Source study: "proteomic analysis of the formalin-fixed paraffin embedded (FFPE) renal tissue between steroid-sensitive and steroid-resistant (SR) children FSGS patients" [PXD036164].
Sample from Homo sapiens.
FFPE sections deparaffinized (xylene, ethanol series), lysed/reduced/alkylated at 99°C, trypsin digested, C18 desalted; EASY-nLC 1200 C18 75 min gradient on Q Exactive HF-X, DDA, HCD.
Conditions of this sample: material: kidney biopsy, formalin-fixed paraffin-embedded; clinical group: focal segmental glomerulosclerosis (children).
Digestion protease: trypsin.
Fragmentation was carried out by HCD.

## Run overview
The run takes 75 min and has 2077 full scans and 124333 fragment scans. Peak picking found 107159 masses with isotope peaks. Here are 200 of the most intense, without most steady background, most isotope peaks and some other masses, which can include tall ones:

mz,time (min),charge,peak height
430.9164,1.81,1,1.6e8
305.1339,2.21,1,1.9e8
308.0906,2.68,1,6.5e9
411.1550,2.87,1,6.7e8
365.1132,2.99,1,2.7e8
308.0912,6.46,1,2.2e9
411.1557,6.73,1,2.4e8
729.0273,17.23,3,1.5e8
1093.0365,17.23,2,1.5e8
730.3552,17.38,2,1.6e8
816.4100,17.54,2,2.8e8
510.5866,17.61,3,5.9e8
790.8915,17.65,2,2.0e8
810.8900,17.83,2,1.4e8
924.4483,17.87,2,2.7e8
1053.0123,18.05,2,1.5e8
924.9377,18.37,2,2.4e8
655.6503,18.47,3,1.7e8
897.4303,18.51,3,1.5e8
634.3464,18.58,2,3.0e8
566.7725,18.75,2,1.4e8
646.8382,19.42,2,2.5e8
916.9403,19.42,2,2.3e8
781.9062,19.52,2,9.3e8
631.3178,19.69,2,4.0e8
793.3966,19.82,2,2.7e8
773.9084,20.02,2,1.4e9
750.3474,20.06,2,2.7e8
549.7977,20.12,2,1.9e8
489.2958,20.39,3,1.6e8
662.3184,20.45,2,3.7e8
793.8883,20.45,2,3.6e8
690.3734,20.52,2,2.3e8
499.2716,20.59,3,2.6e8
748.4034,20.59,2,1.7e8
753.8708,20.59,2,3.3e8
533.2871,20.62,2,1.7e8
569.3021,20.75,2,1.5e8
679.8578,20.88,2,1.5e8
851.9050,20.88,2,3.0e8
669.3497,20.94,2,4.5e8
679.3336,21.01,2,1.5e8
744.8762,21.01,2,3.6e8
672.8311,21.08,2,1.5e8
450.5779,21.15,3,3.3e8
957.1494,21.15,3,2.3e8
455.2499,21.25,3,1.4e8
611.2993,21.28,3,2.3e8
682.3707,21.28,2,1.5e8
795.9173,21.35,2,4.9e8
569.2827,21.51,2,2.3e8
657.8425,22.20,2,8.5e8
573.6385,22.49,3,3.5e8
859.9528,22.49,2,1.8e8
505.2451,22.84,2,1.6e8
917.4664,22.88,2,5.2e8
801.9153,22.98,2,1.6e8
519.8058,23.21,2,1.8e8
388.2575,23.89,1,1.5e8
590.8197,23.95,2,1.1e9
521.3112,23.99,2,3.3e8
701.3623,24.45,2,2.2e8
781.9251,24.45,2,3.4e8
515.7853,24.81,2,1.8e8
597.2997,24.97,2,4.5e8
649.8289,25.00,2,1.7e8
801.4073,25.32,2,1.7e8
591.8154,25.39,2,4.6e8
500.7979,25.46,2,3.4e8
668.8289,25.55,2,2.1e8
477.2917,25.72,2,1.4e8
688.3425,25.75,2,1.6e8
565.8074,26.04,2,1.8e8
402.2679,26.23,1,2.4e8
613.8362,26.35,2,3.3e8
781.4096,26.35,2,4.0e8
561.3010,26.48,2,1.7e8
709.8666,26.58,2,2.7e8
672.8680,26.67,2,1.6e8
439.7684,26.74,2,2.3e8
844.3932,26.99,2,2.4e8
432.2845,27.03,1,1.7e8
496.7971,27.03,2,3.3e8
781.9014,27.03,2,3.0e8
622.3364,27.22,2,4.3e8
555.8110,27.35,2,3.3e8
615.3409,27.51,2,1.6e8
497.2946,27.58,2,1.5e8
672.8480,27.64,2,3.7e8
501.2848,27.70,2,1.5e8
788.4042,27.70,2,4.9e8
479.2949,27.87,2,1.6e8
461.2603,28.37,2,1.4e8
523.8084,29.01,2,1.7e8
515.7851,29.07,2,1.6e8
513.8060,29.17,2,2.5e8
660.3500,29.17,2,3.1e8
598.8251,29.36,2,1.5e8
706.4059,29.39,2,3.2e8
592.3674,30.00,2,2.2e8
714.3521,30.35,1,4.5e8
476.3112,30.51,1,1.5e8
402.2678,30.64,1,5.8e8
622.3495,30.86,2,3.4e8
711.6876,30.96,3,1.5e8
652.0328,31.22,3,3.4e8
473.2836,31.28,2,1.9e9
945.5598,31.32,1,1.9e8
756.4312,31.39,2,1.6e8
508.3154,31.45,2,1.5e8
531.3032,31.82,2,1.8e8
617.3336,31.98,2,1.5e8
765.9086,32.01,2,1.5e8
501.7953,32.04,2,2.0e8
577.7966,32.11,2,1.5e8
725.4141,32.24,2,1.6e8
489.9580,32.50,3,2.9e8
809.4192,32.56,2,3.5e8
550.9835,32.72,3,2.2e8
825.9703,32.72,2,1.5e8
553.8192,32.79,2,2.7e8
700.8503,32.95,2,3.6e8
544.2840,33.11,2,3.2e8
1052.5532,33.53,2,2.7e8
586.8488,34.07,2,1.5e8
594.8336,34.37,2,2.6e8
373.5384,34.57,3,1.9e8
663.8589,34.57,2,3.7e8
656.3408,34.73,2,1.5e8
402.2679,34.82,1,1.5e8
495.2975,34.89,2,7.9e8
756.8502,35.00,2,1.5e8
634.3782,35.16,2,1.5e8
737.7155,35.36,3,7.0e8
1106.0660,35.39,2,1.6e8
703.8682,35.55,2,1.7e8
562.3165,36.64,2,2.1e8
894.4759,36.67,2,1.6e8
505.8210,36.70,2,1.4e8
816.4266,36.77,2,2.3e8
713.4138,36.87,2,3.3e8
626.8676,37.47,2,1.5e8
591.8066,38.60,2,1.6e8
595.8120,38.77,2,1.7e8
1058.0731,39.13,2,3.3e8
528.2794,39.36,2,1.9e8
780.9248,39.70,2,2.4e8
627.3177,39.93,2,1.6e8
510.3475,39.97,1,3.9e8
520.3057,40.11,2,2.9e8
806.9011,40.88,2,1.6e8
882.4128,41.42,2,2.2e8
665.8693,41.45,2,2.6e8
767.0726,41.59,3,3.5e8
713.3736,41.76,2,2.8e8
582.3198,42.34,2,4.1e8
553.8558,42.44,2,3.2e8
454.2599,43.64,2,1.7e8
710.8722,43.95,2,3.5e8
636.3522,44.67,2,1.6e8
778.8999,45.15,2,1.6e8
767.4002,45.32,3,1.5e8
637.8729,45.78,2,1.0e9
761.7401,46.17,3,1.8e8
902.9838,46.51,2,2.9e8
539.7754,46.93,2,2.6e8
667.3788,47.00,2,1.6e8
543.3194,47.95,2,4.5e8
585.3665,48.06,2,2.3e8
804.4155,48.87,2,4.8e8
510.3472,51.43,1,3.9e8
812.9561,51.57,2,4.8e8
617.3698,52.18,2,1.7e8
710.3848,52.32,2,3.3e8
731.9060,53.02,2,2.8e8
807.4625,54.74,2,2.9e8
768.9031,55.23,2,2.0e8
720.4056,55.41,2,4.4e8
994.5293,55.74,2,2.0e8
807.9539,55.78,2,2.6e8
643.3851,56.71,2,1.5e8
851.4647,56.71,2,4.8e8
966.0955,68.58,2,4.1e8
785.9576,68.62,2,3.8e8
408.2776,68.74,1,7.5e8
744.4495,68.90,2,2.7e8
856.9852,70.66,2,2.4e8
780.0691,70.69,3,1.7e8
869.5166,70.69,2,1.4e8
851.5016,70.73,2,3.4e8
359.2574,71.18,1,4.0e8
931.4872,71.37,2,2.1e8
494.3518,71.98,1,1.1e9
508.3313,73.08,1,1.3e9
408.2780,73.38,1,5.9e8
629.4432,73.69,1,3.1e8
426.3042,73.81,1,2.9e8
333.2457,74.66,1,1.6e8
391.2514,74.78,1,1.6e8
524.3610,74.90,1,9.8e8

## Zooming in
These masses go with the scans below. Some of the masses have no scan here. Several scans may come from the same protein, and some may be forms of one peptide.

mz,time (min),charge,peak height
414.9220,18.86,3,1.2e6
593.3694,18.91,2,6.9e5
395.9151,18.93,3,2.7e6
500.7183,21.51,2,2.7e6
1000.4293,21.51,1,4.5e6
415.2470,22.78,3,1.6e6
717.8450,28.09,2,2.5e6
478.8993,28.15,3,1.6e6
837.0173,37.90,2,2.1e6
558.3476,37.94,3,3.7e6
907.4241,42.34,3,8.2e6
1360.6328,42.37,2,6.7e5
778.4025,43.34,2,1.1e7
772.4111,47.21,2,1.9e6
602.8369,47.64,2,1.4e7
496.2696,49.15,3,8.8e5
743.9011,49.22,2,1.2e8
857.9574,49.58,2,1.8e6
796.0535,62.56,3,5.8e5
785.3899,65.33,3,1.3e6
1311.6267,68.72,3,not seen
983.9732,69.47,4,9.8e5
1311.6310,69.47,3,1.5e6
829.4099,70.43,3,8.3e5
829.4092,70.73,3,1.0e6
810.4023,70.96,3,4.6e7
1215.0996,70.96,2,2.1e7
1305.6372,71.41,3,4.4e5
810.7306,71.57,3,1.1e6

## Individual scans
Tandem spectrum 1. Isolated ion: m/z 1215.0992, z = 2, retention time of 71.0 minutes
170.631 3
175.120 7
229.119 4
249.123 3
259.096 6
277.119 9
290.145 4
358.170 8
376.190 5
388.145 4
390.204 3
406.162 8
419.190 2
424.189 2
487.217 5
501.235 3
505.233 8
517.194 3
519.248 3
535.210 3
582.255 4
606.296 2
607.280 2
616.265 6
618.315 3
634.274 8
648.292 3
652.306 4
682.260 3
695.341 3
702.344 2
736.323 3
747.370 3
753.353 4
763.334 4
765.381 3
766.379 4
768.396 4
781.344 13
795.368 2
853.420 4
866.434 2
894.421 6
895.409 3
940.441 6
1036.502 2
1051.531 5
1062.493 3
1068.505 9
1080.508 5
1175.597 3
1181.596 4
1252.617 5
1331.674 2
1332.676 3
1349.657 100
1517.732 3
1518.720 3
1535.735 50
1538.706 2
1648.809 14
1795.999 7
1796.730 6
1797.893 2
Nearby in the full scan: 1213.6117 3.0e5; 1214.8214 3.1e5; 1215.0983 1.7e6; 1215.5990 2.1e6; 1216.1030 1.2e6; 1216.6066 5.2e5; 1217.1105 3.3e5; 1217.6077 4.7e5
Proposed sequence: EFVEEFIWPAIQSSALYEDR
Probability: 99%
Protein: Argininosuccinate synthase (ASS1, P00966)
Explained peaks: 175.120 is y1, 229.119 is int(VE), 249.123 is a2, 259.096 is int(EE), 277.119 is b2, 290.145 is y2, 358.170 is b3-H2O, 376.190 is b3, 390.204 is int(EFI), 406.162 is int(EEF), 419.190 is y3, 487.217 is b4-H2O, 505.233 is b4, 519.248 is int(EEFI), 582.255 is y4, 616.265 is b5-H2O, 634.274 is b5, 695.341 is y5, 753.353 is a6, 763.334 is b6-H2O, 766.379 is y6, 781.344 is b6, 853.420 is y7, 866.434 is a7, 894.421 is b7, 940.441 is y8, 1062.493 is b8-H2O, 1068.505 is y9, 1080.508 is b8, 1181.596 is y10, 1252.617 is y11, 1331.674 is y12-H2O, 1332.676 is y12-H2O isotope, 1349.657 is y12, 1517.732 is y13-H2O, 1518.720 is y13-NH3, 1535.735 is y13, 1648.809 is y14

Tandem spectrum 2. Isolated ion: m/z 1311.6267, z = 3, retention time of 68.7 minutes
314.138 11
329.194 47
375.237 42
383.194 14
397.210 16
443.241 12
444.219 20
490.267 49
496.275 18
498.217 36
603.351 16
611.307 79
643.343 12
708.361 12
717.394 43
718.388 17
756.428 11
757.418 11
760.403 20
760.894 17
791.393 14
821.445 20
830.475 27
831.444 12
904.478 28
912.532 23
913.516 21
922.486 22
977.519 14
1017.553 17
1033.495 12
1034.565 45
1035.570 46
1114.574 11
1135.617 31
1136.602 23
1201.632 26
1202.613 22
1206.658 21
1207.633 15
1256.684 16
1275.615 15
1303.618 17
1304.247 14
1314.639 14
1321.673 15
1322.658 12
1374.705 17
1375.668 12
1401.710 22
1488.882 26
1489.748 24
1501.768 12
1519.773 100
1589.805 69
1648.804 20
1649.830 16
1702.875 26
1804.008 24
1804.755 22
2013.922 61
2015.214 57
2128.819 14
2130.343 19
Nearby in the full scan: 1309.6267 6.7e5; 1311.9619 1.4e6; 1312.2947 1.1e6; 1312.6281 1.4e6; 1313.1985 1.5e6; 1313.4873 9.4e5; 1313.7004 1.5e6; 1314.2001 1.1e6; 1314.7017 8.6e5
Proposed sequence: ESPLSLYNEELVSM(ox)NVQGDYEPTDATGFININ(deam)SLR
Probability: 90%
Protein: Argininosuccinate synthase (ASS1, P00966)
Explained peaks: 314.138 is b3, 375.237 is y3, 490.267 is y4, 603.351 is y5, 717.394 is y6, 760.403 is y14(2+), 830.475 is y7, 1017.553 is y9-NH3, 1033.495 is b9, 1034.565 is y9, 1035.570 is y9 isotope, 1135.617 is y10, 1206.658 is y11, 1275.615 is b11, 1321.673 is y12, 1374.705 is b12, 1501.768 is y14-H2O, 1519.773 is y14, 1648.804 is y15

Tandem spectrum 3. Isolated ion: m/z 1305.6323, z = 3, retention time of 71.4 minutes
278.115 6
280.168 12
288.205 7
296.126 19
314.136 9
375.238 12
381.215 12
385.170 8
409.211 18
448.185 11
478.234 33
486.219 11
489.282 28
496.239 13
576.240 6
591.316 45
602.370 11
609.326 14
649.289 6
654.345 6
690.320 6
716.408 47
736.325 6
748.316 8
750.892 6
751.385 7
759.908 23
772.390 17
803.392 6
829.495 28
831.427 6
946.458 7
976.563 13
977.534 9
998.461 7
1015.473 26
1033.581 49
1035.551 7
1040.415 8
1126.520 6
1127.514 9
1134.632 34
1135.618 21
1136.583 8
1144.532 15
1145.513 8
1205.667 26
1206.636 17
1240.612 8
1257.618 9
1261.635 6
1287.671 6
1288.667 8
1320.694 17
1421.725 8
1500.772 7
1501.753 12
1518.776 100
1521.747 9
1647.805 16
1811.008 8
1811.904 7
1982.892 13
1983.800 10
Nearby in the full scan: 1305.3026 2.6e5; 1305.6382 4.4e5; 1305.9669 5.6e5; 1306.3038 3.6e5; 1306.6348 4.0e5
Proposed sequence: ESPLSLYNEELVSM(ox)N(-nh3)VQGDYEPTDATGFININSLR
Probability: 20%
Other contenders: ESPLSLYNEELVSM(ox)NVQ(-nh3)GDYEPTDATGFININSLR (15%); anything else (65%)
Protein: Argininosuccinate synthase (ASS1, P00966), if the peptide is right
Explained peaks, assuming the first: 278.115 is int(YN), 288.205 is y2, 296.126 is b3-H2O, 314.136 is b3, 375.238 is y3, 409.211 is b4-H2O, 478.234 is int(SLYN), 486.219 is int(NEEL), 489.282 is y4, 496.239 is b5-H2O, 602.370 is y5, 609.326 is b6-H2O, 716.408 is y6, 750.892 is y14-H2O(2+), 751.385 is y14-NH3(2+), 759.908 is y14(2+), 772.390 is b7-H2O, 829.495 is y7, 976.563 is y8, 1015.473 is b9-H2O, 1033.581 is y9, 1134.632 is y10, 1144.532 is b10-H2O, 1145.513 is b10-NH3, 1205.667 is y11, 1257.618 is b11-H2O, 1320.694 is y12, 1421.725 is y13, 1500.772 is y14-H2O, 1501.753 is y14-NH3, 1518.776 is y14

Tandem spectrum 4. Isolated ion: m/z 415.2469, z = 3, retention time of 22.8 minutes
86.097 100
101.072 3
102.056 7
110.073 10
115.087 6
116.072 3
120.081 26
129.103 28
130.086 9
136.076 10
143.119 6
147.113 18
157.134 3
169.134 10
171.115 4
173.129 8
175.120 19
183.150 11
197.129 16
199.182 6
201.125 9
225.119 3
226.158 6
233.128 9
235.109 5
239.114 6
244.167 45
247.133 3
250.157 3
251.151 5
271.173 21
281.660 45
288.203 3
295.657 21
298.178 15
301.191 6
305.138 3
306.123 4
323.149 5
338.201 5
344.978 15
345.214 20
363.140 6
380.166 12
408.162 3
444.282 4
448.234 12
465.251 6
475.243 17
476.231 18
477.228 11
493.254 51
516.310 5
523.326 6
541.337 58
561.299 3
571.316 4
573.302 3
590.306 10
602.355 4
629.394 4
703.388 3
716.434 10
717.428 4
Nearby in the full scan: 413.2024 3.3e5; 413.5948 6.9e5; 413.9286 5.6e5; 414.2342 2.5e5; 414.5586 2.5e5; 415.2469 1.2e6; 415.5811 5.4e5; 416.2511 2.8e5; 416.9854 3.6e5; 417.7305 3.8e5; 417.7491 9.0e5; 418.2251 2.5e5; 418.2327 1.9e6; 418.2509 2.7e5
Proposed sequence: (cam)-QHGIPIPVTPK
Probability: 45%
Other contenders: QH(cam)GIPIPVTPK (30%); anything else (25%)
Protein: Argininosuccinate synthase (ASS1, P00966), if the peptide is right
Explained peaks, assuming the first: 86.097 is immonium L/I, 101.072 is immonium Q, 110.073 is immonium H, 129.103 is y1-H2O, 130.086 is y1-NH3, 143.119 is int(GI-CO), 147.113 is y1, 169.134 is int(PV-CO), 171.115 is int(GI), 173.129 is int(VT-CO), 197.129 is int(PV), 201.125 is int(VT), 226.158 is y2-H2O, 244.167 is y2, 247.133 is b4(2+), 271.173 is y5(2+), 295.657 is b5(2+), 298.178 is int(PVT), 305.138 is b2-H2O, 306.123 is b2-NH3, 323.149 is b2, 345.214 is y3, 363.140 is b3-NH3, 380.166 is b3, 444.282 is y4, 475.243 is b4-H2O, 476.231 is b4-NH3, 493.254 is b4, 523.326 is y5-H2O, 541.337 is y5, 590.306 is b5, 703.388 is b6

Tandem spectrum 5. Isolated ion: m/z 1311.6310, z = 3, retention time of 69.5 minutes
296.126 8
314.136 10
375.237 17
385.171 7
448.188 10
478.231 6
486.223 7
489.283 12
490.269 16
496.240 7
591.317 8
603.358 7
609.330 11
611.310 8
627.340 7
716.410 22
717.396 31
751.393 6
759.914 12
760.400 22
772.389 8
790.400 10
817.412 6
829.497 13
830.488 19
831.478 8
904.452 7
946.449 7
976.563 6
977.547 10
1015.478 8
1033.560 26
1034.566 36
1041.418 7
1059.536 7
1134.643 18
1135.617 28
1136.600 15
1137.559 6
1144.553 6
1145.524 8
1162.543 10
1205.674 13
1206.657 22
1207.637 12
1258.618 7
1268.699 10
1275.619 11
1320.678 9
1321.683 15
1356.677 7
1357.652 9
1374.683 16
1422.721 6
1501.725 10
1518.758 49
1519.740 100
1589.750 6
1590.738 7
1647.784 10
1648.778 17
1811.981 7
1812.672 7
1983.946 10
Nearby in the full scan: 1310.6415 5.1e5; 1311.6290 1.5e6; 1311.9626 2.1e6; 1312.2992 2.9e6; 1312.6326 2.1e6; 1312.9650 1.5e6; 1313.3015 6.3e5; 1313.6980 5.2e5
The same precursor as scan 2. Recurring here: scan 2's y5, y6, y7, y9, y10, y11, y12 and y14(2+).
Proposed sequence: ESPLSLYNEELVSM(ox)NVQGDYEPTDATGFININ(deam)SLR
Probability: 85%
Other contenders: ESPLSLYNEELVSM(ox)NVQGDYEPTDATGFIN(deam)INSLR (10%)
Protein: Argininosuccinate synthase (ASS1, P00966)
Explained peaks, assuming the first: 296.126 is b3-H2O, 314.136 is b3, 375.237 is y3, 448.188 is int(VSM(ox)N), 478.231 is int(SLYN), 486.223 is int(NEEL), 489.283 is y8(2+), 490.269 is y4, 496.240 is b5-H2O, 603.358 is y5, 609.330 is b6-H2O, 627.340 is b6, 717.396 is y6, 751.393 is y14-H2O(2+), 760.400 is y14(2+), 772.389 is b7-H2O, 790.400 is b7, 830.488 is y7, 904.452 is b8, 977.547 is y8, 1015.478 is b9-H2O, 1034.566 is y9, 1135.617 is y10, 1145.524 is b10-NH3, 1162.543 is b10, 1206.657 is y11, 1258.618 is b11-NH3, 1275.619 is b11, 1321.683 is y12, 1356.677 is b12-H2O, 1357.652 is b12-NH3, 1374.683 is b12, 1422.721 is y13, 1590.738 is b14-H2O, 1983.946 is y18

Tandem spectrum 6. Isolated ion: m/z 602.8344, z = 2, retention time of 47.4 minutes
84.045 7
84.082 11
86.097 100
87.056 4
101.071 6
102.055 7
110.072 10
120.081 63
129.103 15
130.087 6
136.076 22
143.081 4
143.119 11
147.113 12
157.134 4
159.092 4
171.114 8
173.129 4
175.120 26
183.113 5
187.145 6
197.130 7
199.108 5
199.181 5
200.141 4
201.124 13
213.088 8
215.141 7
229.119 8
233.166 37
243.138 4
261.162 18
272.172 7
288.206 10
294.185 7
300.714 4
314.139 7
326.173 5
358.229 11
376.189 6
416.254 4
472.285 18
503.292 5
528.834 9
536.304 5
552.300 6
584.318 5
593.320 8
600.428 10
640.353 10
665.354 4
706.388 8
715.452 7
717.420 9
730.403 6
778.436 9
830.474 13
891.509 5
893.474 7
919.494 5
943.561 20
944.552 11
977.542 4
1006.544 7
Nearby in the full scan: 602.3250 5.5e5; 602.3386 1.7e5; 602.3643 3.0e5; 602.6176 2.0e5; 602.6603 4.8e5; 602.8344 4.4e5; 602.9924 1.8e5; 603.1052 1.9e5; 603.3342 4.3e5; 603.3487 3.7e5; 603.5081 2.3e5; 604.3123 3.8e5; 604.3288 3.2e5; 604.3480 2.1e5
Proposed sequence: TPDILEIEFK
Probability: 95%
Protein: Argininosuccinate synthase (ASS1, P00966)
Explained peaks: 84.045 is immonium E-H2O, 84.082 is immonium K-NH3, 86.097 is immonium L/I, 102.055 is immonium E, 120.081 is immonium F, 129.103 is y1-H2O, 130.087 is y1-NH3, 147.113 is y1, 171.114 is a2, 199.108 is b2, 294.185 is y2, 314.139 is b3, 326.173 is int(PDI), 536.304 is y4, 552.300 is y9(2+), 665.354 is y5, 778.436 is y6, 891.509 is y7, 893.474 is b8-H2O, 1006.544 is y8

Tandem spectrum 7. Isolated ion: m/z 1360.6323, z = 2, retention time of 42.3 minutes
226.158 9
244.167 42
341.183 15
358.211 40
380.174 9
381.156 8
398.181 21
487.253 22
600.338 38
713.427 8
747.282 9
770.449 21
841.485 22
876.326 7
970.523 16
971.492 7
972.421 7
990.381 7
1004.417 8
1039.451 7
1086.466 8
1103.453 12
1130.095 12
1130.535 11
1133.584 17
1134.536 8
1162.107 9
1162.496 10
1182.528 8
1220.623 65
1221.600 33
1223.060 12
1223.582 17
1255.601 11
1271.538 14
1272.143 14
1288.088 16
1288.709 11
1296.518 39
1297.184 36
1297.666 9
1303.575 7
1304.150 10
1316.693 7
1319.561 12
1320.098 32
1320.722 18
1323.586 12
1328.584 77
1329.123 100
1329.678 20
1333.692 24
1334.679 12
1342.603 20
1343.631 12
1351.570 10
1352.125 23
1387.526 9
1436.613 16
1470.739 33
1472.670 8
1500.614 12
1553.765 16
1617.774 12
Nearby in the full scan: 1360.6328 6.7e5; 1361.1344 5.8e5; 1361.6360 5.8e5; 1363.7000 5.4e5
Proposed sequence: NPWSM(ox)DENLM(ox)HISYEAGILENPK
Probability: 99%
Protein: Argininosuccinate synthase (ASS1, P00966)
Explained peaks: 226.158 is y2-H2O, 244.167 is y2, 341.183 is y3-NH3, 358.211 is y3, 380.174 is b3-H2O, 381.156 is b3-NH3, 398.181 is b3, 487.253 is y4, 600.338 is y5, 713.427 is y6, 747.282 is b6, 770.449 is y7, 841.485 is y8, 876.326 is b7, 970.523 is y9, 990.381 is b8, 1004.417 is b17(2+), 1039.451 is b9-CH4SO, 1103.453 is b9, 1133.584 is y10, 1220.623 is y11, 1303.575 is y22(2+), 1316.693 is y12-NH3, 1333.692 is y12, 1352.125 is precursor-NH3(2+), 1387.526 is b11, 1470.739 is y13, 1500.614 is b12, 1617.774 is y14

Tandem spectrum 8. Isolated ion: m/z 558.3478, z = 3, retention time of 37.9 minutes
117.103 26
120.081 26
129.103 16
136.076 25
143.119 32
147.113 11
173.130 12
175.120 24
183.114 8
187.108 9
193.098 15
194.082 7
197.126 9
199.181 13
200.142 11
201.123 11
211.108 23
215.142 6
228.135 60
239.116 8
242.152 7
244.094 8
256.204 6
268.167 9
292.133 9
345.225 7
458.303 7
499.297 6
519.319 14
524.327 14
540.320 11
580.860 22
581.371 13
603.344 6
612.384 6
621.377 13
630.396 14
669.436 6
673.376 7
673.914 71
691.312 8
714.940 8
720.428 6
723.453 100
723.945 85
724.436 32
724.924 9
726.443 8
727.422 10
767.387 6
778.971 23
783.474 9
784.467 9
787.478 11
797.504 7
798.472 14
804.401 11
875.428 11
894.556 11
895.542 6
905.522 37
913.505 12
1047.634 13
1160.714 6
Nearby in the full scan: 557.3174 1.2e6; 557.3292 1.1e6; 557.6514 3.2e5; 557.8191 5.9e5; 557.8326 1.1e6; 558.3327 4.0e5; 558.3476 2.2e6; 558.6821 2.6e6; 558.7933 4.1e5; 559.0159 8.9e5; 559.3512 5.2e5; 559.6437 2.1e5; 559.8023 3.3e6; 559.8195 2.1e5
Proposed sequence: VQVSVLK(me)GQVYILGR
Probability: 90%
Protein: Argininosuccinate synthase (ASS1, P00966)
Explained peaks: 136.076 is immonium Y, 175.120 is y1, 187.108 is int(VS), 200.142 is a2, 211.108 is b2-NH3, 228.135 is b2, 256.204 is int(LK(me)), 345.225 is y3, 458.303 is y4, 524.327 is y9(2+), 580.860 is y10(2+), 621.377 is y5, 630.396 is y11(2+), 673.914 is y12(2+), 714.940 is y13-NH3(2+), 723.453 is y13(2+), 778.971 is y14-NH3(2+), 787.478 is y14(2+), 905.522 is y8, 1047.634 is y9, 1160.714 is y10

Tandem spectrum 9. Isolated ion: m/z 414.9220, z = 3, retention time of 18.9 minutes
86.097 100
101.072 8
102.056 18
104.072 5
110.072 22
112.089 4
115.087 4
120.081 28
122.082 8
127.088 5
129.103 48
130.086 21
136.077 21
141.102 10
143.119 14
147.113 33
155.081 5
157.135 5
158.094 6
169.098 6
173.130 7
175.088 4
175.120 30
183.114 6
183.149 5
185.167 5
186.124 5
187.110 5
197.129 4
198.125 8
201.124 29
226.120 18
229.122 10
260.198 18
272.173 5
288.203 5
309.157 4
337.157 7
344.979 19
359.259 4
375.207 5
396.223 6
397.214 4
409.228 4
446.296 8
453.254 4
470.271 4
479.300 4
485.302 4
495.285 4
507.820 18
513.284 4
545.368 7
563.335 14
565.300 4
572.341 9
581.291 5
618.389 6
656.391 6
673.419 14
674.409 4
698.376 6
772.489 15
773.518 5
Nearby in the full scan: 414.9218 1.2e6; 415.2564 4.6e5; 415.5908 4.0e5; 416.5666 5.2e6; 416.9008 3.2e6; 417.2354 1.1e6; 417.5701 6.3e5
Proposed sequence: VEGK(cam)VQVSVLK
Probability: 80%
Other contenders: (cam)-VEGKVQVSVLK (5%); anything else (15%)
Protein: Argininosuccinate synthase (ASS1, P00966)
Explained peaks, assuming the first: 86.097 is immonium L/I, 101.072 is immonium Q, 102.056 is immonium E, 129.103 is y1-H2O, 130.086 is y1-NH3, 147.113 is y1, 169.098 is int(VS-H2O), 187.110 is int(VS), 201.124 is a2, 229.122 is b2, 260.198 is y2, 359.259 is y3, 446.296 is y4, 453.254 is b4-H2O, 470.271 is int(GK(cam)VQ), 479.300 is y8(2+), 507.820 is y9(2+), 545.368 is y5, 563.335 is y10-H2O(2+), 572.341 is y10(2+), 656.391 is y6-NH3, 673.419 is y6, 698.376 is b6, 772.489 is y7

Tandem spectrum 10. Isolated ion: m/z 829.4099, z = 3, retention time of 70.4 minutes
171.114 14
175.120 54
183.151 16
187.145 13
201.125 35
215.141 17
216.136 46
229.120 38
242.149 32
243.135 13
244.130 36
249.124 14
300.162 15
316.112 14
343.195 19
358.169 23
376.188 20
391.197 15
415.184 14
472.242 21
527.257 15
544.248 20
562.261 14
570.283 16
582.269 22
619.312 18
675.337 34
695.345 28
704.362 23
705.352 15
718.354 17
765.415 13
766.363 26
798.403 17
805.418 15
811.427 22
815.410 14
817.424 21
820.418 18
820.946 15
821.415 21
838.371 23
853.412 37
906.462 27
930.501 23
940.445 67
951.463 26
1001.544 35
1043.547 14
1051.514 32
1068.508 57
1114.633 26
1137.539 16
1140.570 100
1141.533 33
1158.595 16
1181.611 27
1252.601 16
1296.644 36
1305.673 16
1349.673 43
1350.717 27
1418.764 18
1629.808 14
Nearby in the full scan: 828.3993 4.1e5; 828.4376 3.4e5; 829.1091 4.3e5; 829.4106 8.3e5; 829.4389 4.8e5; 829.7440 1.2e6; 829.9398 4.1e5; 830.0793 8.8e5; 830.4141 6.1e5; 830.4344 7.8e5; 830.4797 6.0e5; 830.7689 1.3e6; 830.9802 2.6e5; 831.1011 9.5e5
Relative to scan 1, this peptide measures about 57.02 Da heavier. Recurring here: scan 1's y5, y6, y7, y8, y9, y10, y11 and y12. Shifted by that mass: that scan's b4 to 562.261, b6 to 838.371, b7 to 951.463, b8 to 1137.539.
Proposed sequence: EFVE(cam)EFIWPAIQSSALYEDR
Probability: 60%
Other contenders: (cam)-EFVEEFIWPAIQSSALYEDR (10%); E(cam)FVEEFIWPAIQSSALYEDR (5%); anything else (25%)
Protein: Argininosuccinate synthase (ASS1, P00966), if the peptide is right
Explained peaks, assuming the first: 175.120 is y1, 249.124 is a2, 358.169 is b3-H2O, 376.188 is b3, 415.184 is int(VE(cam)E), 544.248 is b4-H2O, 562.261 is b4, 675.337 is y12(2+), 695.345 is y5, 766.363 is y6, 838.371 is b6, 853.412 is y7, 940.445 is y8, 951.463 is b7, 1068.508 is y9, 1137.539 is b8, 1181.611 is y10, 1252.601 is y11, 1349.673 is y12

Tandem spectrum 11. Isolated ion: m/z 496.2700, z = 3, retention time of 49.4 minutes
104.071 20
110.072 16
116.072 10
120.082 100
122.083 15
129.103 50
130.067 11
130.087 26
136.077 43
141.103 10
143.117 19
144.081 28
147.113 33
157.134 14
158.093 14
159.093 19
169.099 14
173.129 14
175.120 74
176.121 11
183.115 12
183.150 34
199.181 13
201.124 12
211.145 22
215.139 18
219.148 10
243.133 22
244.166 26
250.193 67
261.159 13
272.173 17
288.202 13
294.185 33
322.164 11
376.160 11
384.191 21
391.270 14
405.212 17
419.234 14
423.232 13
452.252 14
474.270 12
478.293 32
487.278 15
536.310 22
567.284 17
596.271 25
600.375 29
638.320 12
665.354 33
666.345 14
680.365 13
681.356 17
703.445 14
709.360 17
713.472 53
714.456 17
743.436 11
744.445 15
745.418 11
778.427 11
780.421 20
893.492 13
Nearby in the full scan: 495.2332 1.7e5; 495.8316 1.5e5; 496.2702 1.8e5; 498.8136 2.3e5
Relative to scan 6, the neutral mass is about 282.13 Da heavier. The peaks in common include that scan's y1, y2, y4, y5 and y6. Shifted by that mass: scan 6's b3 to 596.271 (b6 here).
Proposed sequence: APNTPDILEIEFK
Probability: 99%
Protein: Argininosuccinate synthase (ASS1, P00966)
Explained peaks: 120.082 is immonium F, 129.103 is y1-H2O, 130.087 is y1-NH3, 141.103 is a2, 147.113 is y1, 169.099 is b2, 294.185 is y2, 384.191 is b4, 405.212 is y3-H2O, 423.232 is y3, 536.310 is y4, 596.271 is b6, 638.320 is int(PNTPDI), 665.354 is y5, 709.360 is b7, 778.427 is y6

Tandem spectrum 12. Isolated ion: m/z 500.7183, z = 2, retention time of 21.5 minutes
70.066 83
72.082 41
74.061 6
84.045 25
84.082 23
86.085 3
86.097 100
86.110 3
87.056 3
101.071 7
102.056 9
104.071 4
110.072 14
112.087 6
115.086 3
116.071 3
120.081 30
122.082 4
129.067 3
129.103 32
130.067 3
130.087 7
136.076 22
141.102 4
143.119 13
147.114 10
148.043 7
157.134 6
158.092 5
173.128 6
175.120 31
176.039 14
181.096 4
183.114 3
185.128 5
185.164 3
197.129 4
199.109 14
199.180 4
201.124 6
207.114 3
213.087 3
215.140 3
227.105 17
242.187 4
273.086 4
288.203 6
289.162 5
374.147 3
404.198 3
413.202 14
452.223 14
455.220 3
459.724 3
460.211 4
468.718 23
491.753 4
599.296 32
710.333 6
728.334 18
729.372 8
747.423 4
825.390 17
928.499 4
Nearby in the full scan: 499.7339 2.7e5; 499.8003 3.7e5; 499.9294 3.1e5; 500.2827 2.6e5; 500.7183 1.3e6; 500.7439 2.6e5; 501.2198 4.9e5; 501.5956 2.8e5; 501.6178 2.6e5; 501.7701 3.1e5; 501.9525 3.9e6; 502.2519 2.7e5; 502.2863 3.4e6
Proposed sequence: (fo)-M(ox)PEFYNR
Probability: 90%
Protein: Argininosuccinate synthase (ASS1, P00966)
Explained peaks: 70.066 is immonium P, 84.045 is immonium E-H2O, 87.056 is immonium N, 102.056 is immonium E, 112.087 is immonium R-NH3, 120.081 is immonium F, 136.076 is immonium Y, 148.043 is a1, 158.092 is y1-NH3, 175.120 is y1, 176.039 is b1, 273.086 is b2, 289.162 is y2, 404.198 is y6-H2O(2+), 413.202 is y6(2+), 452.223 is y3, 468.718 is precursor-CH4SO(2+), 599.296 is y4, 710.333 is y5-H2O, 728.334 is y5, 825.390 is y6

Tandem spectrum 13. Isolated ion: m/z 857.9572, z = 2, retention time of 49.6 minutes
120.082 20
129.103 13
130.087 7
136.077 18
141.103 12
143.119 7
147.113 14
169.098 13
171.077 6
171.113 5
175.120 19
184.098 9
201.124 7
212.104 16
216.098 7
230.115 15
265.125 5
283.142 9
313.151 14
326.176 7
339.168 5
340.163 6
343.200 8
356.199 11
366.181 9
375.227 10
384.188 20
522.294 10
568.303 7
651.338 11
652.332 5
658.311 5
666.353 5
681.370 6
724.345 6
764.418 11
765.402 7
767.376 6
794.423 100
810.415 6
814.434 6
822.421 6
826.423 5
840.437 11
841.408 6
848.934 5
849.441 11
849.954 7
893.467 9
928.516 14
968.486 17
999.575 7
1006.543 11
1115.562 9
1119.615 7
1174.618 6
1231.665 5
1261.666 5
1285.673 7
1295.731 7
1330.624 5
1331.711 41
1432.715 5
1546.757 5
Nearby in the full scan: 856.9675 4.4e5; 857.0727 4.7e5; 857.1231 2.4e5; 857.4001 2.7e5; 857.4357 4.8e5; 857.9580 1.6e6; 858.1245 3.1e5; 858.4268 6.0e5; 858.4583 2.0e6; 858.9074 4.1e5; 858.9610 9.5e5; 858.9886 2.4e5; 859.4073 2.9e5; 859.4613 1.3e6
Relative to scan 11, the neutral mass is about 228.11 Da heavier. Shared peaks include that scan's b2, b4 and y1. Shifted by that mass: that scan's y2 to 522.294 (y3 here), y3 to 651.338 (y4 here), y4 to 764.418 (y5 here), y5 to 893.467 (y6 here), y6 to 1006.543 (y7 here).
Proposed sequence: APNTPDILEIEFK(succ)K
Probability: 90%
Protein: Argininosuccinate synthase (ASS1, P00966)
Explained peaks: 120.082 is immonium F, 129.103 is y1-H2O, 130.087 is y1-NH3, 141.103 is a2, 147.113 is y1, 169.098 is b2, 265.125 is b3-H2O, 283.142 is b3, 313.151 is int(PNT), 366.181 is b4-H2O, 375.227 is y2, 384.188 is b4, 522.294 is y3, 651.338 is y4, 666.353 is y10(2+), 764.418 is y5, 765.402 is y12-NH3(2+), 822.421 is b8, 848.934 is precursor-H2O(2+), 849.441 is precursor-NH3(2+), 893.467 is y6, 1006.543 is y7, 1119.615 is y8, 1331.711 is y10

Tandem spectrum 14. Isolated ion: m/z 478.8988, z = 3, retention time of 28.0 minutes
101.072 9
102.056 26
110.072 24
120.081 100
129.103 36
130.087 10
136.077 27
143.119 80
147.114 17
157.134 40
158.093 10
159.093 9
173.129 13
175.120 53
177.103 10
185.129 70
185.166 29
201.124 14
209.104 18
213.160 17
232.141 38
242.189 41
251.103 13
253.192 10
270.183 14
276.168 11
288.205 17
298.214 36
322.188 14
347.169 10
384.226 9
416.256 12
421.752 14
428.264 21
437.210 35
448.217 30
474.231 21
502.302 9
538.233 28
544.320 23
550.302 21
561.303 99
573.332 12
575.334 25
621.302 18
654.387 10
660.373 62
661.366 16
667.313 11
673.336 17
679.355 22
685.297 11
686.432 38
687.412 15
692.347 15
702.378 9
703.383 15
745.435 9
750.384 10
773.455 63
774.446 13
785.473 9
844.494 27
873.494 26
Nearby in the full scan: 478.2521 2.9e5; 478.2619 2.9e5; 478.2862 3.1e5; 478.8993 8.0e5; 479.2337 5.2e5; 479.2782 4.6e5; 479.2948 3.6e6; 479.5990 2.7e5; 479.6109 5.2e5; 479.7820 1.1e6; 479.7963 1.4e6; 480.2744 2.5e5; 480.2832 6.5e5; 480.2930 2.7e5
Proposed sequence: AHLDIEAFTM(ox)DR
Probability: 99%
Protein: Argininosuccinate synthase (ASS1, P00966)
Explained peaks: 102.056 is immonium E, 110.072 is immonium H, 120.081 is immonium F, 158.093 is y1-NH3, 175.120 is y1, 209.104 is b2, 322.188 is b3, 437.210 is b4, 474.231 is y4-CH4SO, 538.233 is y4, 550.302 is b5, 621.302 is y5-CH4SO, 685.297 is y5, 750.384 is b7

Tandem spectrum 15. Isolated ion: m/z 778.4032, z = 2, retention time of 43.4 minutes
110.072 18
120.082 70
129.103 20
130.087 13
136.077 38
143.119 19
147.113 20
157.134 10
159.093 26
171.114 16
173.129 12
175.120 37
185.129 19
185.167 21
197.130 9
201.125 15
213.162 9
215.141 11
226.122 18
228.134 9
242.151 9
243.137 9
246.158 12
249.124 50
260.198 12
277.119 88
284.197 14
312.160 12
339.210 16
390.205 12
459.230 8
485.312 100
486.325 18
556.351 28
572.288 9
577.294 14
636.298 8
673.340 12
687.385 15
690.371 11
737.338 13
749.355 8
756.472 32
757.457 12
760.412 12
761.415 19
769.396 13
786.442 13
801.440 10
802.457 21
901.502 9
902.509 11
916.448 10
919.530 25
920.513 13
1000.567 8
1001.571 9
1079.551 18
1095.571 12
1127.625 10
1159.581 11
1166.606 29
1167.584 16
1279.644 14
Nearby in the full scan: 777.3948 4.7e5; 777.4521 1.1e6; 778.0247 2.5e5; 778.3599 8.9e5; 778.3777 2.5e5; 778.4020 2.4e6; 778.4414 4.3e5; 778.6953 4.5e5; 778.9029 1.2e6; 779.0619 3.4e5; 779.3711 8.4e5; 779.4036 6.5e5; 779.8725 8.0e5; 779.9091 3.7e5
Proposed sequence: FELSC(cam)YSLAPQIK
Probability: 99%
Protein: Argininosuccinate synthase (ASS1, P00966)
Explained peaks: 120.082 is immonium F, 129.103 is y1-H2O, 130.087 is y1-NH3, 136.077 is immonium Y, 147.113 is y1, 157.134 is int(LA-CO), 173.129 is int(LS-CO), 185.129 is int(LA), 201.125 is int(LS), 215.141 is int(EL-CO), 226.122 is int(PQ), 242.151 is int(QI), 243.137 is int(EL), 249.124 is a2, 260.198 is y2, 277.119 is b2, 390.205 is b3, 459.230 is b4-H2O, 485.312 is y4, 556.351 is y5, 756.472 is y7, 769.396 is precursor-H2O(2+), 902.509 is y8-NH3, 919.530 is y8, 1079.551 is y9, 1166.606 is y10

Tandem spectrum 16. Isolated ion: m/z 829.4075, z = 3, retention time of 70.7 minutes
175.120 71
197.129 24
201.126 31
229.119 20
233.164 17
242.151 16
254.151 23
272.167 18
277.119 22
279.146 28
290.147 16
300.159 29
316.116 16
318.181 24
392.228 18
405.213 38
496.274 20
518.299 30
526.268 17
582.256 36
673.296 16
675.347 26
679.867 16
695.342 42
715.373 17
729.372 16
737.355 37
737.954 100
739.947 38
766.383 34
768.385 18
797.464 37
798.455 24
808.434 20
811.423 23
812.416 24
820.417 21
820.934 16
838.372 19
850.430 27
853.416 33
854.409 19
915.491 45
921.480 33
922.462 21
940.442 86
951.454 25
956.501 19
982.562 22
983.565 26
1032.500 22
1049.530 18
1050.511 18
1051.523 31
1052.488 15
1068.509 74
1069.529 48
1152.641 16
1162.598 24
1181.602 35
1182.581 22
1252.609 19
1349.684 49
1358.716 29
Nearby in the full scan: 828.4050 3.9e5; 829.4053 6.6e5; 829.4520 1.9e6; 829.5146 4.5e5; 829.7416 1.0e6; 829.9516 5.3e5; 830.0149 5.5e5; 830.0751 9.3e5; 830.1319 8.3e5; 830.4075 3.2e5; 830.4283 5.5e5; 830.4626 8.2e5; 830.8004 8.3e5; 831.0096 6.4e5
Proposed sequence: EFVE(cam)EFIWPAIQSSALYEDR
Probability: 30%
Other contenders: EFVEE(cam)FIWPAIQSSALYEDR (30%); (cam)-EFVEEFIWPAIQSSALYEDR (5%); anything else (35%)
Protein: Argininosuccinate synthase (ASS1, P00966), if the peptide is right
Explained peaks, assuming the first: 175.120 is y1, 277.119 is b2, 290.147 is y2, 582.256 is y4, 673.296 is b5-H2O, 675.347 is y12(2+), 695.342 is y5, 766.383 is y6, 768.385 is y13(2+), 838.372 is b6, 853.416 is y7, 940.442 is y8, 951.454 is b7, 1050.511 is y9-H2O, 1068.509 is y9, 1181.602 is y10, 1252.609 is y11, 1349.684 is y12

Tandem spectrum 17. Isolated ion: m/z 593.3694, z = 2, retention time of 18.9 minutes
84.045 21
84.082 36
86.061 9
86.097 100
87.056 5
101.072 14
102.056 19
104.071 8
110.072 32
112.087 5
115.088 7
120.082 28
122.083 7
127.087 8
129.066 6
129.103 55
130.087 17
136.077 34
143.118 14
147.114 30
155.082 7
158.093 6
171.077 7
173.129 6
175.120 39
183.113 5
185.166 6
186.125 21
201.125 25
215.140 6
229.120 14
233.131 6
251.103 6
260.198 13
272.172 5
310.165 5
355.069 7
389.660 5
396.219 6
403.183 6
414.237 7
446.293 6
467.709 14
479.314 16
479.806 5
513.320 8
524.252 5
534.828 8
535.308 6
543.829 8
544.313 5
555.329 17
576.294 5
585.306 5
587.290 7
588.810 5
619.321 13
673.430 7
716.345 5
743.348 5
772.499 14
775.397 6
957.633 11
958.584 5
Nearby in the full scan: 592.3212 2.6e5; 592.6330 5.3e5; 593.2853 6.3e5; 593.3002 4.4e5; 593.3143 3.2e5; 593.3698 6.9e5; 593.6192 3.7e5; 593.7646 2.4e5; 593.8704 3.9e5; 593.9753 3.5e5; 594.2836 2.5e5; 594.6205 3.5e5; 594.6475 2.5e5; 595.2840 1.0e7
Proposed sequence: VEGKVQVSVLK
Probability: 99%
Protein: Argininosuccinate synthase (ASS1, P00966)
Explained peaks: 84.045 is immonium E-H2O, 84.082 is immonium K-NH3, 86.097 is immonium L/I, 101.072 is immonium Q, 102.056 is immonium E, 129.103 is y1-H2O, 130.087 is y1-NH3, 147.114 is y1, 201.125 is a2, 229.120 is b2, 260.198 is y2, 414.237 is b4, 446.293 is y4, 479.314 is y9(2+), 534.828 is y10-H2O(2+), 543.829 is y10(2+), 673.430 is y6, 772.499 is y7

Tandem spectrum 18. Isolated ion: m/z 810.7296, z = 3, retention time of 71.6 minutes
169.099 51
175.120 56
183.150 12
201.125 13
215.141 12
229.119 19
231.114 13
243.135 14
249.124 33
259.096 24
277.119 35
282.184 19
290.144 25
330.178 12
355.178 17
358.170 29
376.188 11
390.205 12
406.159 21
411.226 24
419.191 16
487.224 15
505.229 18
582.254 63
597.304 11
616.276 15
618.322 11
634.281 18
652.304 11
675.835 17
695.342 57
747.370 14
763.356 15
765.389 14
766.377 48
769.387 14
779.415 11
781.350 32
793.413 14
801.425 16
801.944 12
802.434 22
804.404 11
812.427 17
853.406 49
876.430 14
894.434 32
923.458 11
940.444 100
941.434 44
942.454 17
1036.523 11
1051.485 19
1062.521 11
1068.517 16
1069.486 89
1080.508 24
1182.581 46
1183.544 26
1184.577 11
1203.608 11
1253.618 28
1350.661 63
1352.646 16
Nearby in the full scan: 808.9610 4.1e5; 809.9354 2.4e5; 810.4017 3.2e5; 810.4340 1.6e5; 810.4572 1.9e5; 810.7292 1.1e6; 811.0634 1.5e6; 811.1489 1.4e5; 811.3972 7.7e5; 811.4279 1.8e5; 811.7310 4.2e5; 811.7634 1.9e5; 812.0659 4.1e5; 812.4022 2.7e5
Relative to scan 1, this peptide measures about 0.98 Da heavier. The peaks in common include that scan's y1, y2, y3, y4, y5, y6, y7 and y8. Moved by the same mass: scan 1's y9 to 1069.486, y10 to 1182.581, y11 to 1253.618, y12 to 1350.661.
Proposed sequence: EFVEEFIWPAIQ(deam)SSALYEDR
Probability: 99%
Protein: Argininosuccinate synthase (ASS1, P00966)
Explained peaks: 169.099 is int(PA), 175.120 is y1, 201.125 is int(VE-CO), 215.141 is int(IQ(deam)-CO), 229.119 is int(VE), 243.135 is int(IQ(deam)), 249.124 is a2, 259.096 is int(EE), 277.119 is b2, 282.184 is int(PAI), 290.144 is y2, 355.178 is int(WPA), 376.188 is b3, 390.205 is int(EFI), 411.226 is int(PAIQ(deam)), 419.191 is y3, 487.224 is b4-H2O, 505.229 is b4, 582.254 is y4, 616.276 is b5-H2O, 634.281 is b5, 675.835 is y12(2+), 695.342 is y5, 766.377 is y6, 781.350 is b6, 853.406 is y7, 876.430 is b7-H2O, 894.434 is b7, 940.444 is y8, 1051.485 is y9-H2O, 1068.517 is y18-H2O(2+), 1069.486 is y9, 1080.508 is b8, 1182.581 is y10, 1253.618 is y11, 1350.661 is y12

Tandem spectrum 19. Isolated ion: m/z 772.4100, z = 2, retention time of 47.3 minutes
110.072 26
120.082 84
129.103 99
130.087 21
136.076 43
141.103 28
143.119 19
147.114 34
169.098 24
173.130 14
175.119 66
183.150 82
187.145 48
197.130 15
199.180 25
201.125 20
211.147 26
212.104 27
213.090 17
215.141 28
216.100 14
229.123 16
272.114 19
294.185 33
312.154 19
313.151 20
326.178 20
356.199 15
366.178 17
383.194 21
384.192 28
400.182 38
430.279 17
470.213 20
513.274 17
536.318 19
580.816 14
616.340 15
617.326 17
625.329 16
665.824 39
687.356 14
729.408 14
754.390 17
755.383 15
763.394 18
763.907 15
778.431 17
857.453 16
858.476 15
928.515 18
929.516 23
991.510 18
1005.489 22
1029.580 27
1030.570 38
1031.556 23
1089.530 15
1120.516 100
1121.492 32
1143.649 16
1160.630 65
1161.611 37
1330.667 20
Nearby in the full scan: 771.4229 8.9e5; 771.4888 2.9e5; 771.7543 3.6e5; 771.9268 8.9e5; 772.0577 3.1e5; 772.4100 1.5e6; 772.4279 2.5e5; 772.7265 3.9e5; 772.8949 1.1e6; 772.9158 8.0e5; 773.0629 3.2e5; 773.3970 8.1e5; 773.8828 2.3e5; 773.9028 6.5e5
Relative to scan 11, this peptide measures about 57.02 Da heavier. Recurring here: that scan's b2, b4, y1, y2, y4 and y6.
Proposed sequence: APNTPD(cam)ILEIEFK
Probability: 65%
Other contenders: APNTPDILE(cam)IEFK (5%); anything else (30%)
Protein: Argininosuccinate synthase (ASS1, P00966), if the peptide is right
Explained peaks, assuming the first: 120.082 is immonium F, 129.103 is y1-H2O, 130.087 is y1-NH3, 141.103 is a2, 147.114 is y1, 169.098 is b2, 294.185 is y2, 313.151 is int(PNT), 366.178 is b4-H2O, 383.194 is int(PD(cam)I), 384.192 is b4, 536.318 is y4, 580.816 is y9(2+), 763.394 is precursor-H2O(2+), 763.907 is precursor-NH3(2+), 778.431 is y6, 1160.630 is y9

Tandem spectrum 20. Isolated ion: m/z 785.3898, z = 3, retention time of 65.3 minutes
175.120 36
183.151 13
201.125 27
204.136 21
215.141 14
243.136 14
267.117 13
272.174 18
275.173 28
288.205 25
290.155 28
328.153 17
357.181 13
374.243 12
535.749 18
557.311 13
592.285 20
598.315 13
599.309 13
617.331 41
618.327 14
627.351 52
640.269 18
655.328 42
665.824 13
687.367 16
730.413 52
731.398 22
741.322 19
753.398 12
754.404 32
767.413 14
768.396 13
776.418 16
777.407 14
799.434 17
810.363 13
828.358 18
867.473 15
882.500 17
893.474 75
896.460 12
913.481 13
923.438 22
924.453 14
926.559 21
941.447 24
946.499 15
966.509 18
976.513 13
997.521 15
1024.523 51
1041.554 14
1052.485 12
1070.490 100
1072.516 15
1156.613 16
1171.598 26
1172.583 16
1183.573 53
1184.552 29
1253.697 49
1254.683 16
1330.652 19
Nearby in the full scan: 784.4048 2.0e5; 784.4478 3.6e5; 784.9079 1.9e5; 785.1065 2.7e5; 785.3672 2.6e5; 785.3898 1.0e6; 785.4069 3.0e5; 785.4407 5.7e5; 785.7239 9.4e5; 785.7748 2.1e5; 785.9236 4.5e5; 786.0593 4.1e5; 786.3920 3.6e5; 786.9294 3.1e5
Proposed sequence: DGTTHQTSLELFMYLNEVAGK
Probability: 99%
Protein: Argininosuccinate synthase (ASS1, P00966)
Explained peaks: 201.125 is int(SL), 204.136 is y2, 243.136 is y5-H2O(2+), 275.173 is y3, 357.181 is int(LNE), 374.243 is y4, 535.749 is b10(2+), 592.285 is b11(2+), 599.309 is y6-H2O, 617.331 is y6, 640.269 is b6, 665.824 is b12(2+), 730.413 is y7, 741.322 is b7, 828.358 is b8, 893.474 is y8, 913.481 is y16-NH3(2+), 923.438 is b9-H2O, 941.447 is b9, 1024.523 is y9, 1052.485 is b10-H2O, 1070.490 is b10, 1171.598 is y10, 1183.573 is b11, 1330.652 is b12

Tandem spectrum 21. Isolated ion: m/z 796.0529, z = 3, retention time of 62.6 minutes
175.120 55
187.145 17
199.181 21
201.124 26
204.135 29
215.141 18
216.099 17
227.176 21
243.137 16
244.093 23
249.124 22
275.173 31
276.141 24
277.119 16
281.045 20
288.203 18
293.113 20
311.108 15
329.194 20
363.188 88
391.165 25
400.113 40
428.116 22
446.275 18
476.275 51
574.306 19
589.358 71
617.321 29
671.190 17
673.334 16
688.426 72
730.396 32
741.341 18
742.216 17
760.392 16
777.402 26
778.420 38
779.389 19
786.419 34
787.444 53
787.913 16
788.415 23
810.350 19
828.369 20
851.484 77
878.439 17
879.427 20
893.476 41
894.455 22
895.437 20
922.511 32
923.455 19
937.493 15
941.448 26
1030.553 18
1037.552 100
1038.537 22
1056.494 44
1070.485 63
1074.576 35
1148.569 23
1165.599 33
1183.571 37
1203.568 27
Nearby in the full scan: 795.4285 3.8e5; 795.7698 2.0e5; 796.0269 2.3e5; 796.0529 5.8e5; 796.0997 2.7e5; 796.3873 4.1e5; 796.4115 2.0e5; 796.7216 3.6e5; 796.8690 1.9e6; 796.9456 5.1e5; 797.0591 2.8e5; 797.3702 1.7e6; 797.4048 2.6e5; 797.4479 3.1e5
Proposed sequence: DGTTHQTSLELFM(diox)YLNEVAGK
Probability: 40%
Other contenders: anything else (60%)
Protein: Argininosuccinate synthase (ASS1, P00966), if the peptide is right
Explained peaks: 204.135 is y2, 243.137 is y5-H2O(2+), 275.173 is y3, 617.321 is y6, 730.396 is y7, 810.350 is b8-H2O, 893.476 is y8, 941.448 is b9, 1056.494 is y9, 1070.485 is b10, 1183.571 is b11, 1203.568 is y10

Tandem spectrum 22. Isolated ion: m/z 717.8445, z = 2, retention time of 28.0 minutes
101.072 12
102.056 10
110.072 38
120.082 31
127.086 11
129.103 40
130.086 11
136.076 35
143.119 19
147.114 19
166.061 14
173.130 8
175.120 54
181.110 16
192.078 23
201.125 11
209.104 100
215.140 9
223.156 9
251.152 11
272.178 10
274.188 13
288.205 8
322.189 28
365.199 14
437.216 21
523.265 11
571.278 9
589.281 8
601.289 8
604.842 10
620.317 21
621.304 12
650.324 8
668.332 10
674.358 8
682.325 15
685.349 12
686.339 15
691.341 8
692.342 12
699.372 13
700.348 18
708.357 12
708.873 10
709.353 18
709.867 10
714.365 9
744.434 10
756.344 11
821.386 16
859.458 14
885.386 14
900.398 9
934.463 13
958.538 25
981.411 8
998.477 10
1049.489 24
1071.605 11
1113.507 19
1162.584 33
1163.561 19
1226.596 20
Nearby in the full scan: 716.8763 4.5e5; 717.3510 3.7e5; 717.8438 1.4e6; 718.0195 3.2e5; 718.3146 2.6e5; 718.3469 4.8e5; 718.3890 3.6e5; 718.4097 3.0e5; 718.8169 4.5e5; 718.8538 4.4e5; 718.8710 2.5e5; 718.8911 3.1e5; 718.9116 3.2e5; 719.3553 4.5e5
The same neutral mass as scan 14, at another charge and at about the same time. The peaks in common include that scan's b2, b3, b4 and y1.
Proposed sequence: AHLDIEAFTM(ox)DR
Probability: 99%
Protein: Argininosuccinate synthase (ASS1, P00966)
Explained peaks: 102.056 is immonium E, 110.072 is immonium H, 120.082 is immonium F, 175.120 is y1, 181.110 is a2, 209.104 is b2, 322.189 is b3, 437.216 is b4, 621.304 is y5-CH4SO, 650.324 is y11-CH4SO(2+), 682.325 is y11(2+), 692.342 is y6-CH4SO, 756.344 is y6, 821.386 is y7-CH4SO, 885.386 is y7, 998.477 is y8, 1113.507 is y9, 1162.584 is y10-CH4SO, 1226.596 is y10

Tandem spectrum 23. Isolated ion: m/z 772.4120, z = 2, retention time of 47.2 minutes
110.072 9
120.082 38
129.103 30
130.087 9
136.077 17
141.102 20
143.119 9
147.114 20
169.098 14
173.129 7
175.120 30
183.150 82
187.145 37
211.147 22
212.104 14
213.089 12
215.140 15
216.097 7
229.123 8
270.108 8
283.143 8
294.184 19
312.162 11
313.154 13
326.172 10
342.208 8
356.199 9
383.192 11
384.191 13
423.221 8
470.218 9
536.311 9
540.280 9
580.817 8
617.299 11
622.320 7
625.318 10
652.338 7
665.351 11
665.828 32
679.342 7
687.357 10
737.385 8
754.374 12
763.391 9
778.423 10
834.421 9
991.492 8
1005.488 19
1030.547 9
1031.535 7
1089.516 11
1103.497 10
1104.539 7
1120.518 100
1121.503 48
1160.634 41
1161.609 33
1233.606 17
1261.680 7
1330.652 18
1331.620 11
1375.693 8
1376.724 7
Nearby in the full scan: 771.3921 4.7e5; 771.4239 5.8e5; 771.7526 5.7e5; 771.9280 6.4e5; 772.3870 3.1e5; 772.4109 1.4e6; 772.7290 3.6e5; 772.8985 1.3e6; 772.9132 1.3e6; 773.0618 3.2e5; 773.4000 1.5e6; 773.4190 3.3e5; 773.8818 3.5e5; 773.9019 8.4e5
Against scan 11, this peptide measures about 57.02 Da heavier. The peaks in common include scan 11's b2, b4, y1, y2, y3, y4, y5 and y6.
Proposed sequence: APNTPD(cam)ILEIEFK
Probability: 65%
Other contenders: anything else (35%)
Protein: Argininosuccinate synthase (ASS1, P00966), if the peptide is right
Explained peaks: 120.082 is immonium F, 129.103 is y1-H2O, 130.087 is y1-NH3, 141.102 is a2, 147.114 is y1, 169.098 is b2, 283.143 is b3, 294.184 is y2, 313.154 is int(PNT), 383.192 is int(PD(cam)I), 384.191 is b4, 423.221 is y3, 536.311 is y4, 580.817 is y9(2+), 625.318 is int(PD(cam)ILE), 665.351 is y5, 763.391 is precursor-H2O(2+), 778.423 is y6, 991.492 is b9-NH3, 1160.634 is y9, 1233.606 is b11-NH3, 1261.680 is y10, 1375.693 is y11

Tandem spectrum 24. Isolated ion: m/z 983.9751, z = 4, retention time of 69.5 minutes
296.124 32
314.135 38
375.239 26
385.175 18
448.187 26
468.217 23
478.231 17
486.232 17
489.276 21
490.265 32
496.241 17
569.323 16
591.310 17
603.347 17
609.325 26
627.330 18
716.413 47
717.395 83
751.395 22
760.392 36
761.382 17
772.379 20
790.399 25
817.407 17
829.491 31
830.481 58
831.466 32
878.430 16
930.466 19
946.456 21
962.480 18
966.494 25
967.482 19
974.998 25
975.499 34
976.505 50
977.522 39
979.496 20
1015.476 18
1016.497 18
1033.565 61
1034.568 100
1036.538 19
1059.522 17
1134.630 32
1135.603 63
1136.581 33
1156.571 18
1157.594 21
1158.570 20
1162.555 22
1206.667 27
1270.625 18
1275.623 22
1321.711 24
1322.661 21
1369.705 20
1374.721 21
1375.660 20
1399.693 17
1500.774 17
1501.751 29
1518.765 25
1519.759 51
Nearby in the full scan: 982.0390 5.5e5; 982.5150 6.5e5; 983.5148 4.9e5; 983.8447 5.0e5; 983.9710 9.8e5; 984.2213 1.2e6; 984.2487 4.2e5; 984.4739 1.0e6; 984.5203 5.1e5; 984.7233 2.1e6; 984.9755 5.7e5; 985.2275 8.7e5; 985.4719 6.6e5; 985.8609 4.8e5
Same neutral mass as scan 5, at another charge and at about the same time. The peaks in common include scan 5's y5, y6, y7, y8(2+), y9, y10, y11 and y14(2+).
Proposed sequence: ESPLSLYNEELVSM(ox)NVQGDYEPTDATGFININ(deam)SLR
Probability: 85%
Other contenders: anything else (15%)
Protein: Argininosuccinate synthase (ASS1, P00966)
Explained peaks: 296.124 is b3-H2O, 314.135 is b3, 375.239 is y3, 385.175 is int(PTDA), 448.187 is int(VSM(ox)N), 478.231 is int(SLYN), 489.276 is y8(2+), 490.265 is y4, 496.241 is b5-H2O, 603.347 is y5, 609.325 is b6-H2O, 627.330 is b6, 717.395 is y6, 751.395 is y14-H2O(2+), 760.392 is y14(2+), 772.379 is b7-H2O, 790.399 is b7, 830.481 is y7, 1015.476 is b9-H2O, 1034.568 is y9, 1135.603 is y10, 1206.667 is y11, 1275.623 is b11, 1501.751 is y14-H2O, 1519.759 is y14

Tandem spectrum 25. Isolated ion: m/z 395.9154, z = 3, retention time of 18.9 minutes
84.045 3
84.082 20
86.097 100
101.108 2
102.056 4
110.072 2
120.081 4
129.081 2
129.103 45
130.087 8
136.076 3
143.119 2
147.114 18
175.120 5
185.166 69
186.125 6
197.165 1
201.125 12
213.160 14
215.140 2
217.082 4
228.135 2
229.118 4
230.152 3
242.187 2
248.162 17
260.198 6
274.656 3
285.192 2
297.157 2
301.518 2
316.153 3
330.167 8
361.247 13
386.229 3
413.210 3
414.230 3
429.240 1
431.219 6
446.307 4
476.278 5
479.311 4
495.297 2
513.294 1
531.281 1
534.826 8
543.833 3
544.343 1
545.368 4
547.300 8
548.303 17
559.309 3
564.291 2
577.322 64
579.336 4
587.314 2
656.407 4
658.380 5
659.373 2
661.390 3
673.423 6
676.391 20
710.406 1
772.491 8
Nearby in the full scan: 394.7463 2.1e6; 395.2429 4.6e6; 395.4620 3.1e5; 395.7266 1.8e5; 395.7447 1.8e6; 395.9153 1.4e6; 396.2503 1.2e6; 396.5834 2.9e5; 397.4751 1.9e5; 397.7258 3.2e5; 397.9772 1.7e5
The same neutral mass as scan 17, in a different charge state and at about the same time. Recurring here: scan 17's b2, b4, y1, y2, y6, y7, y9(2+) and y10(2+).
Proposed sequence: VEGKVQVSVLK
Probability: 99%
Protein: Argininosuccinate synthase (ASS1, P00966)
Explained peaks: 84.045 is immonium E-H2O, 84.082 is immonium K-NH3, 86.097 is immonium L/I, 101.108 is immonium K, 102.056 is immonium E, 129.103 is y1-H2O, 130.087 is y1-NH3, 147.114 is y1, 201.125 is a2, 215.140 is y4-NH3(2+), 229.118 is b2, 242.187 is y2-H2O, 260.198 is y2, 285.192 is int(GKV), 414.230 is b4, 479.311 is y9(2+), 495.297 is b5-H2O, 513.294 is b5, 534.826 is y10-H2O(2+), 543.833 is y10(2+), 545.368 is y5, 656.407 is y6-NH3, 673.423 is y6, 772.491 is y7

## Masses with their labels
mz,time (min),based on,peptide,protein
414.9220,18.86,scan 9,VEGK(cam)VQVSVLK (site uncertain),ASS1
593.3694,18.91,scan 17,VEGKVQVSVLK,ASS1
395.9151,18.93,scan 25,VEGKVQVSVLK,ASS1
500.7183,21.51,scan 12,(fo)-M(ox)PEFYNR,ASS1
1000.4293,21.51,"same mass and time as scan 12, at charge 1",(fo)-M(ox)PEFYNR,ASS1
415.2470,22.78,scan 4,(cam)-QHGIPIPVTPK (only a guess),"ASS1, if the peptide is right"
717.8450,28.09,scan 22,AHLDIEAFTM(ox)DR,ASS1
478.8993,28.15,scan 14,AHLDIEAFTM(ox)DR,ASS1
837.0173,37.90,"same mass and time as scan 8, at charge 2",VQVSVLK(me)GQVYILGR,ASS1
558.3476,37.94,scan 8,VQVSVLK(me)GQVYILGR,ASS1
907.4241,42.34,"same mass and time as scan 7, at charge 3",NPWSM(ox)DENLM(ox)HISYEAGILENPK,ASS1
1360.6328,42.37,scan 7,NPWSM(ox)DENLM(ox)HISYEAGILENPK,ASS1
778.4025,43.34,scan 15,FELSC(cam)YSLAPQIK,ASS1
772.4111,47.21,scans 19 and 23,APNTPD(cam)ILEIEFK (uncertain),"ASS1, if the peptide is right"
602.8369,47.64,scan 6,TPDILEIEFK,ASS1
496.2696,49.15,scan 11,APNTPDILEIEFK,ASS1
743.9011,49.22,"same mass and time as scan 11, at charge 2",APNTPDILEIEFK,ASS1
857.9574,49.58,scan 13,APNTPDILEIEFK(succ)K,ASS1
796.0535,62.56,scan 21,DGTTHQTSLELFM(diox)YLNEVAGK (only a guess),"ASS1, if the peptide is right"
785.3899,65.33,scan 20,DGTTHQTSLELFMYLNEVAGK,ASS1
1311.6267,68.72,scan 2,ESPLSLYNEELVSM(ox)NVQGDYEPTDATGFININ(deam)SLR,ASS1
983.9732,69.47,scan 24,ESPLSLYNEELVSM(ox)NVQGDYEPTDATGFININ(deam)SLR,ASS1
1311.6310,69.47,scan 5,ESPLSLYNEELVSM(ox)NVQGDYEPTDATGFININ(deam)SLR (site uncertain),ASS1
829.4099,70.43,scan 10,EFVE(cam)EFIWPAIQSSALYEDR (uncertain),"ASS1, if the peptide is right"
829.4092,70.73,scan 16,EFVE(cam)EFIWPAIQSSALYEDR (only a guess),"ASS1, if the peptide is right"
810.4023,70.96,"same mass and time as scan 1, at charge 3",EFVEEFIWPAIQSSALYEDR,ASS1
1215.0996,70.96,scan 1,EFVEEFIWPAIQSSALYEDR,ASS1
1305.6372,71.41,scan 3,ESPLSLYNEELVSM(ox)N(-nh3)VQGDYEPTDATGFININSLR (only a guess),"ASS1, if the peptide is right"
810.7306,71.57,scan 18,EFVEEFIWPAIQ(deam)SSALYEDR,ASS1

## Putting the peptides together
- Scans 1, 2, 5, 6, 7, 8, 9, 11, 12, 13, 14, 15, 17, 18, 20, 22, 24 and 25: 12 peptides of Argininosuccinate synthase (ASS1, P00966). These scans cover residues 67-86, 128-140, 147-153, 177-199, 216-229, 240-260, 293-304 and 345-398 of its 412 residues. Scans 3, 4, 10, 16, 19, 21 and 23 may belong here too.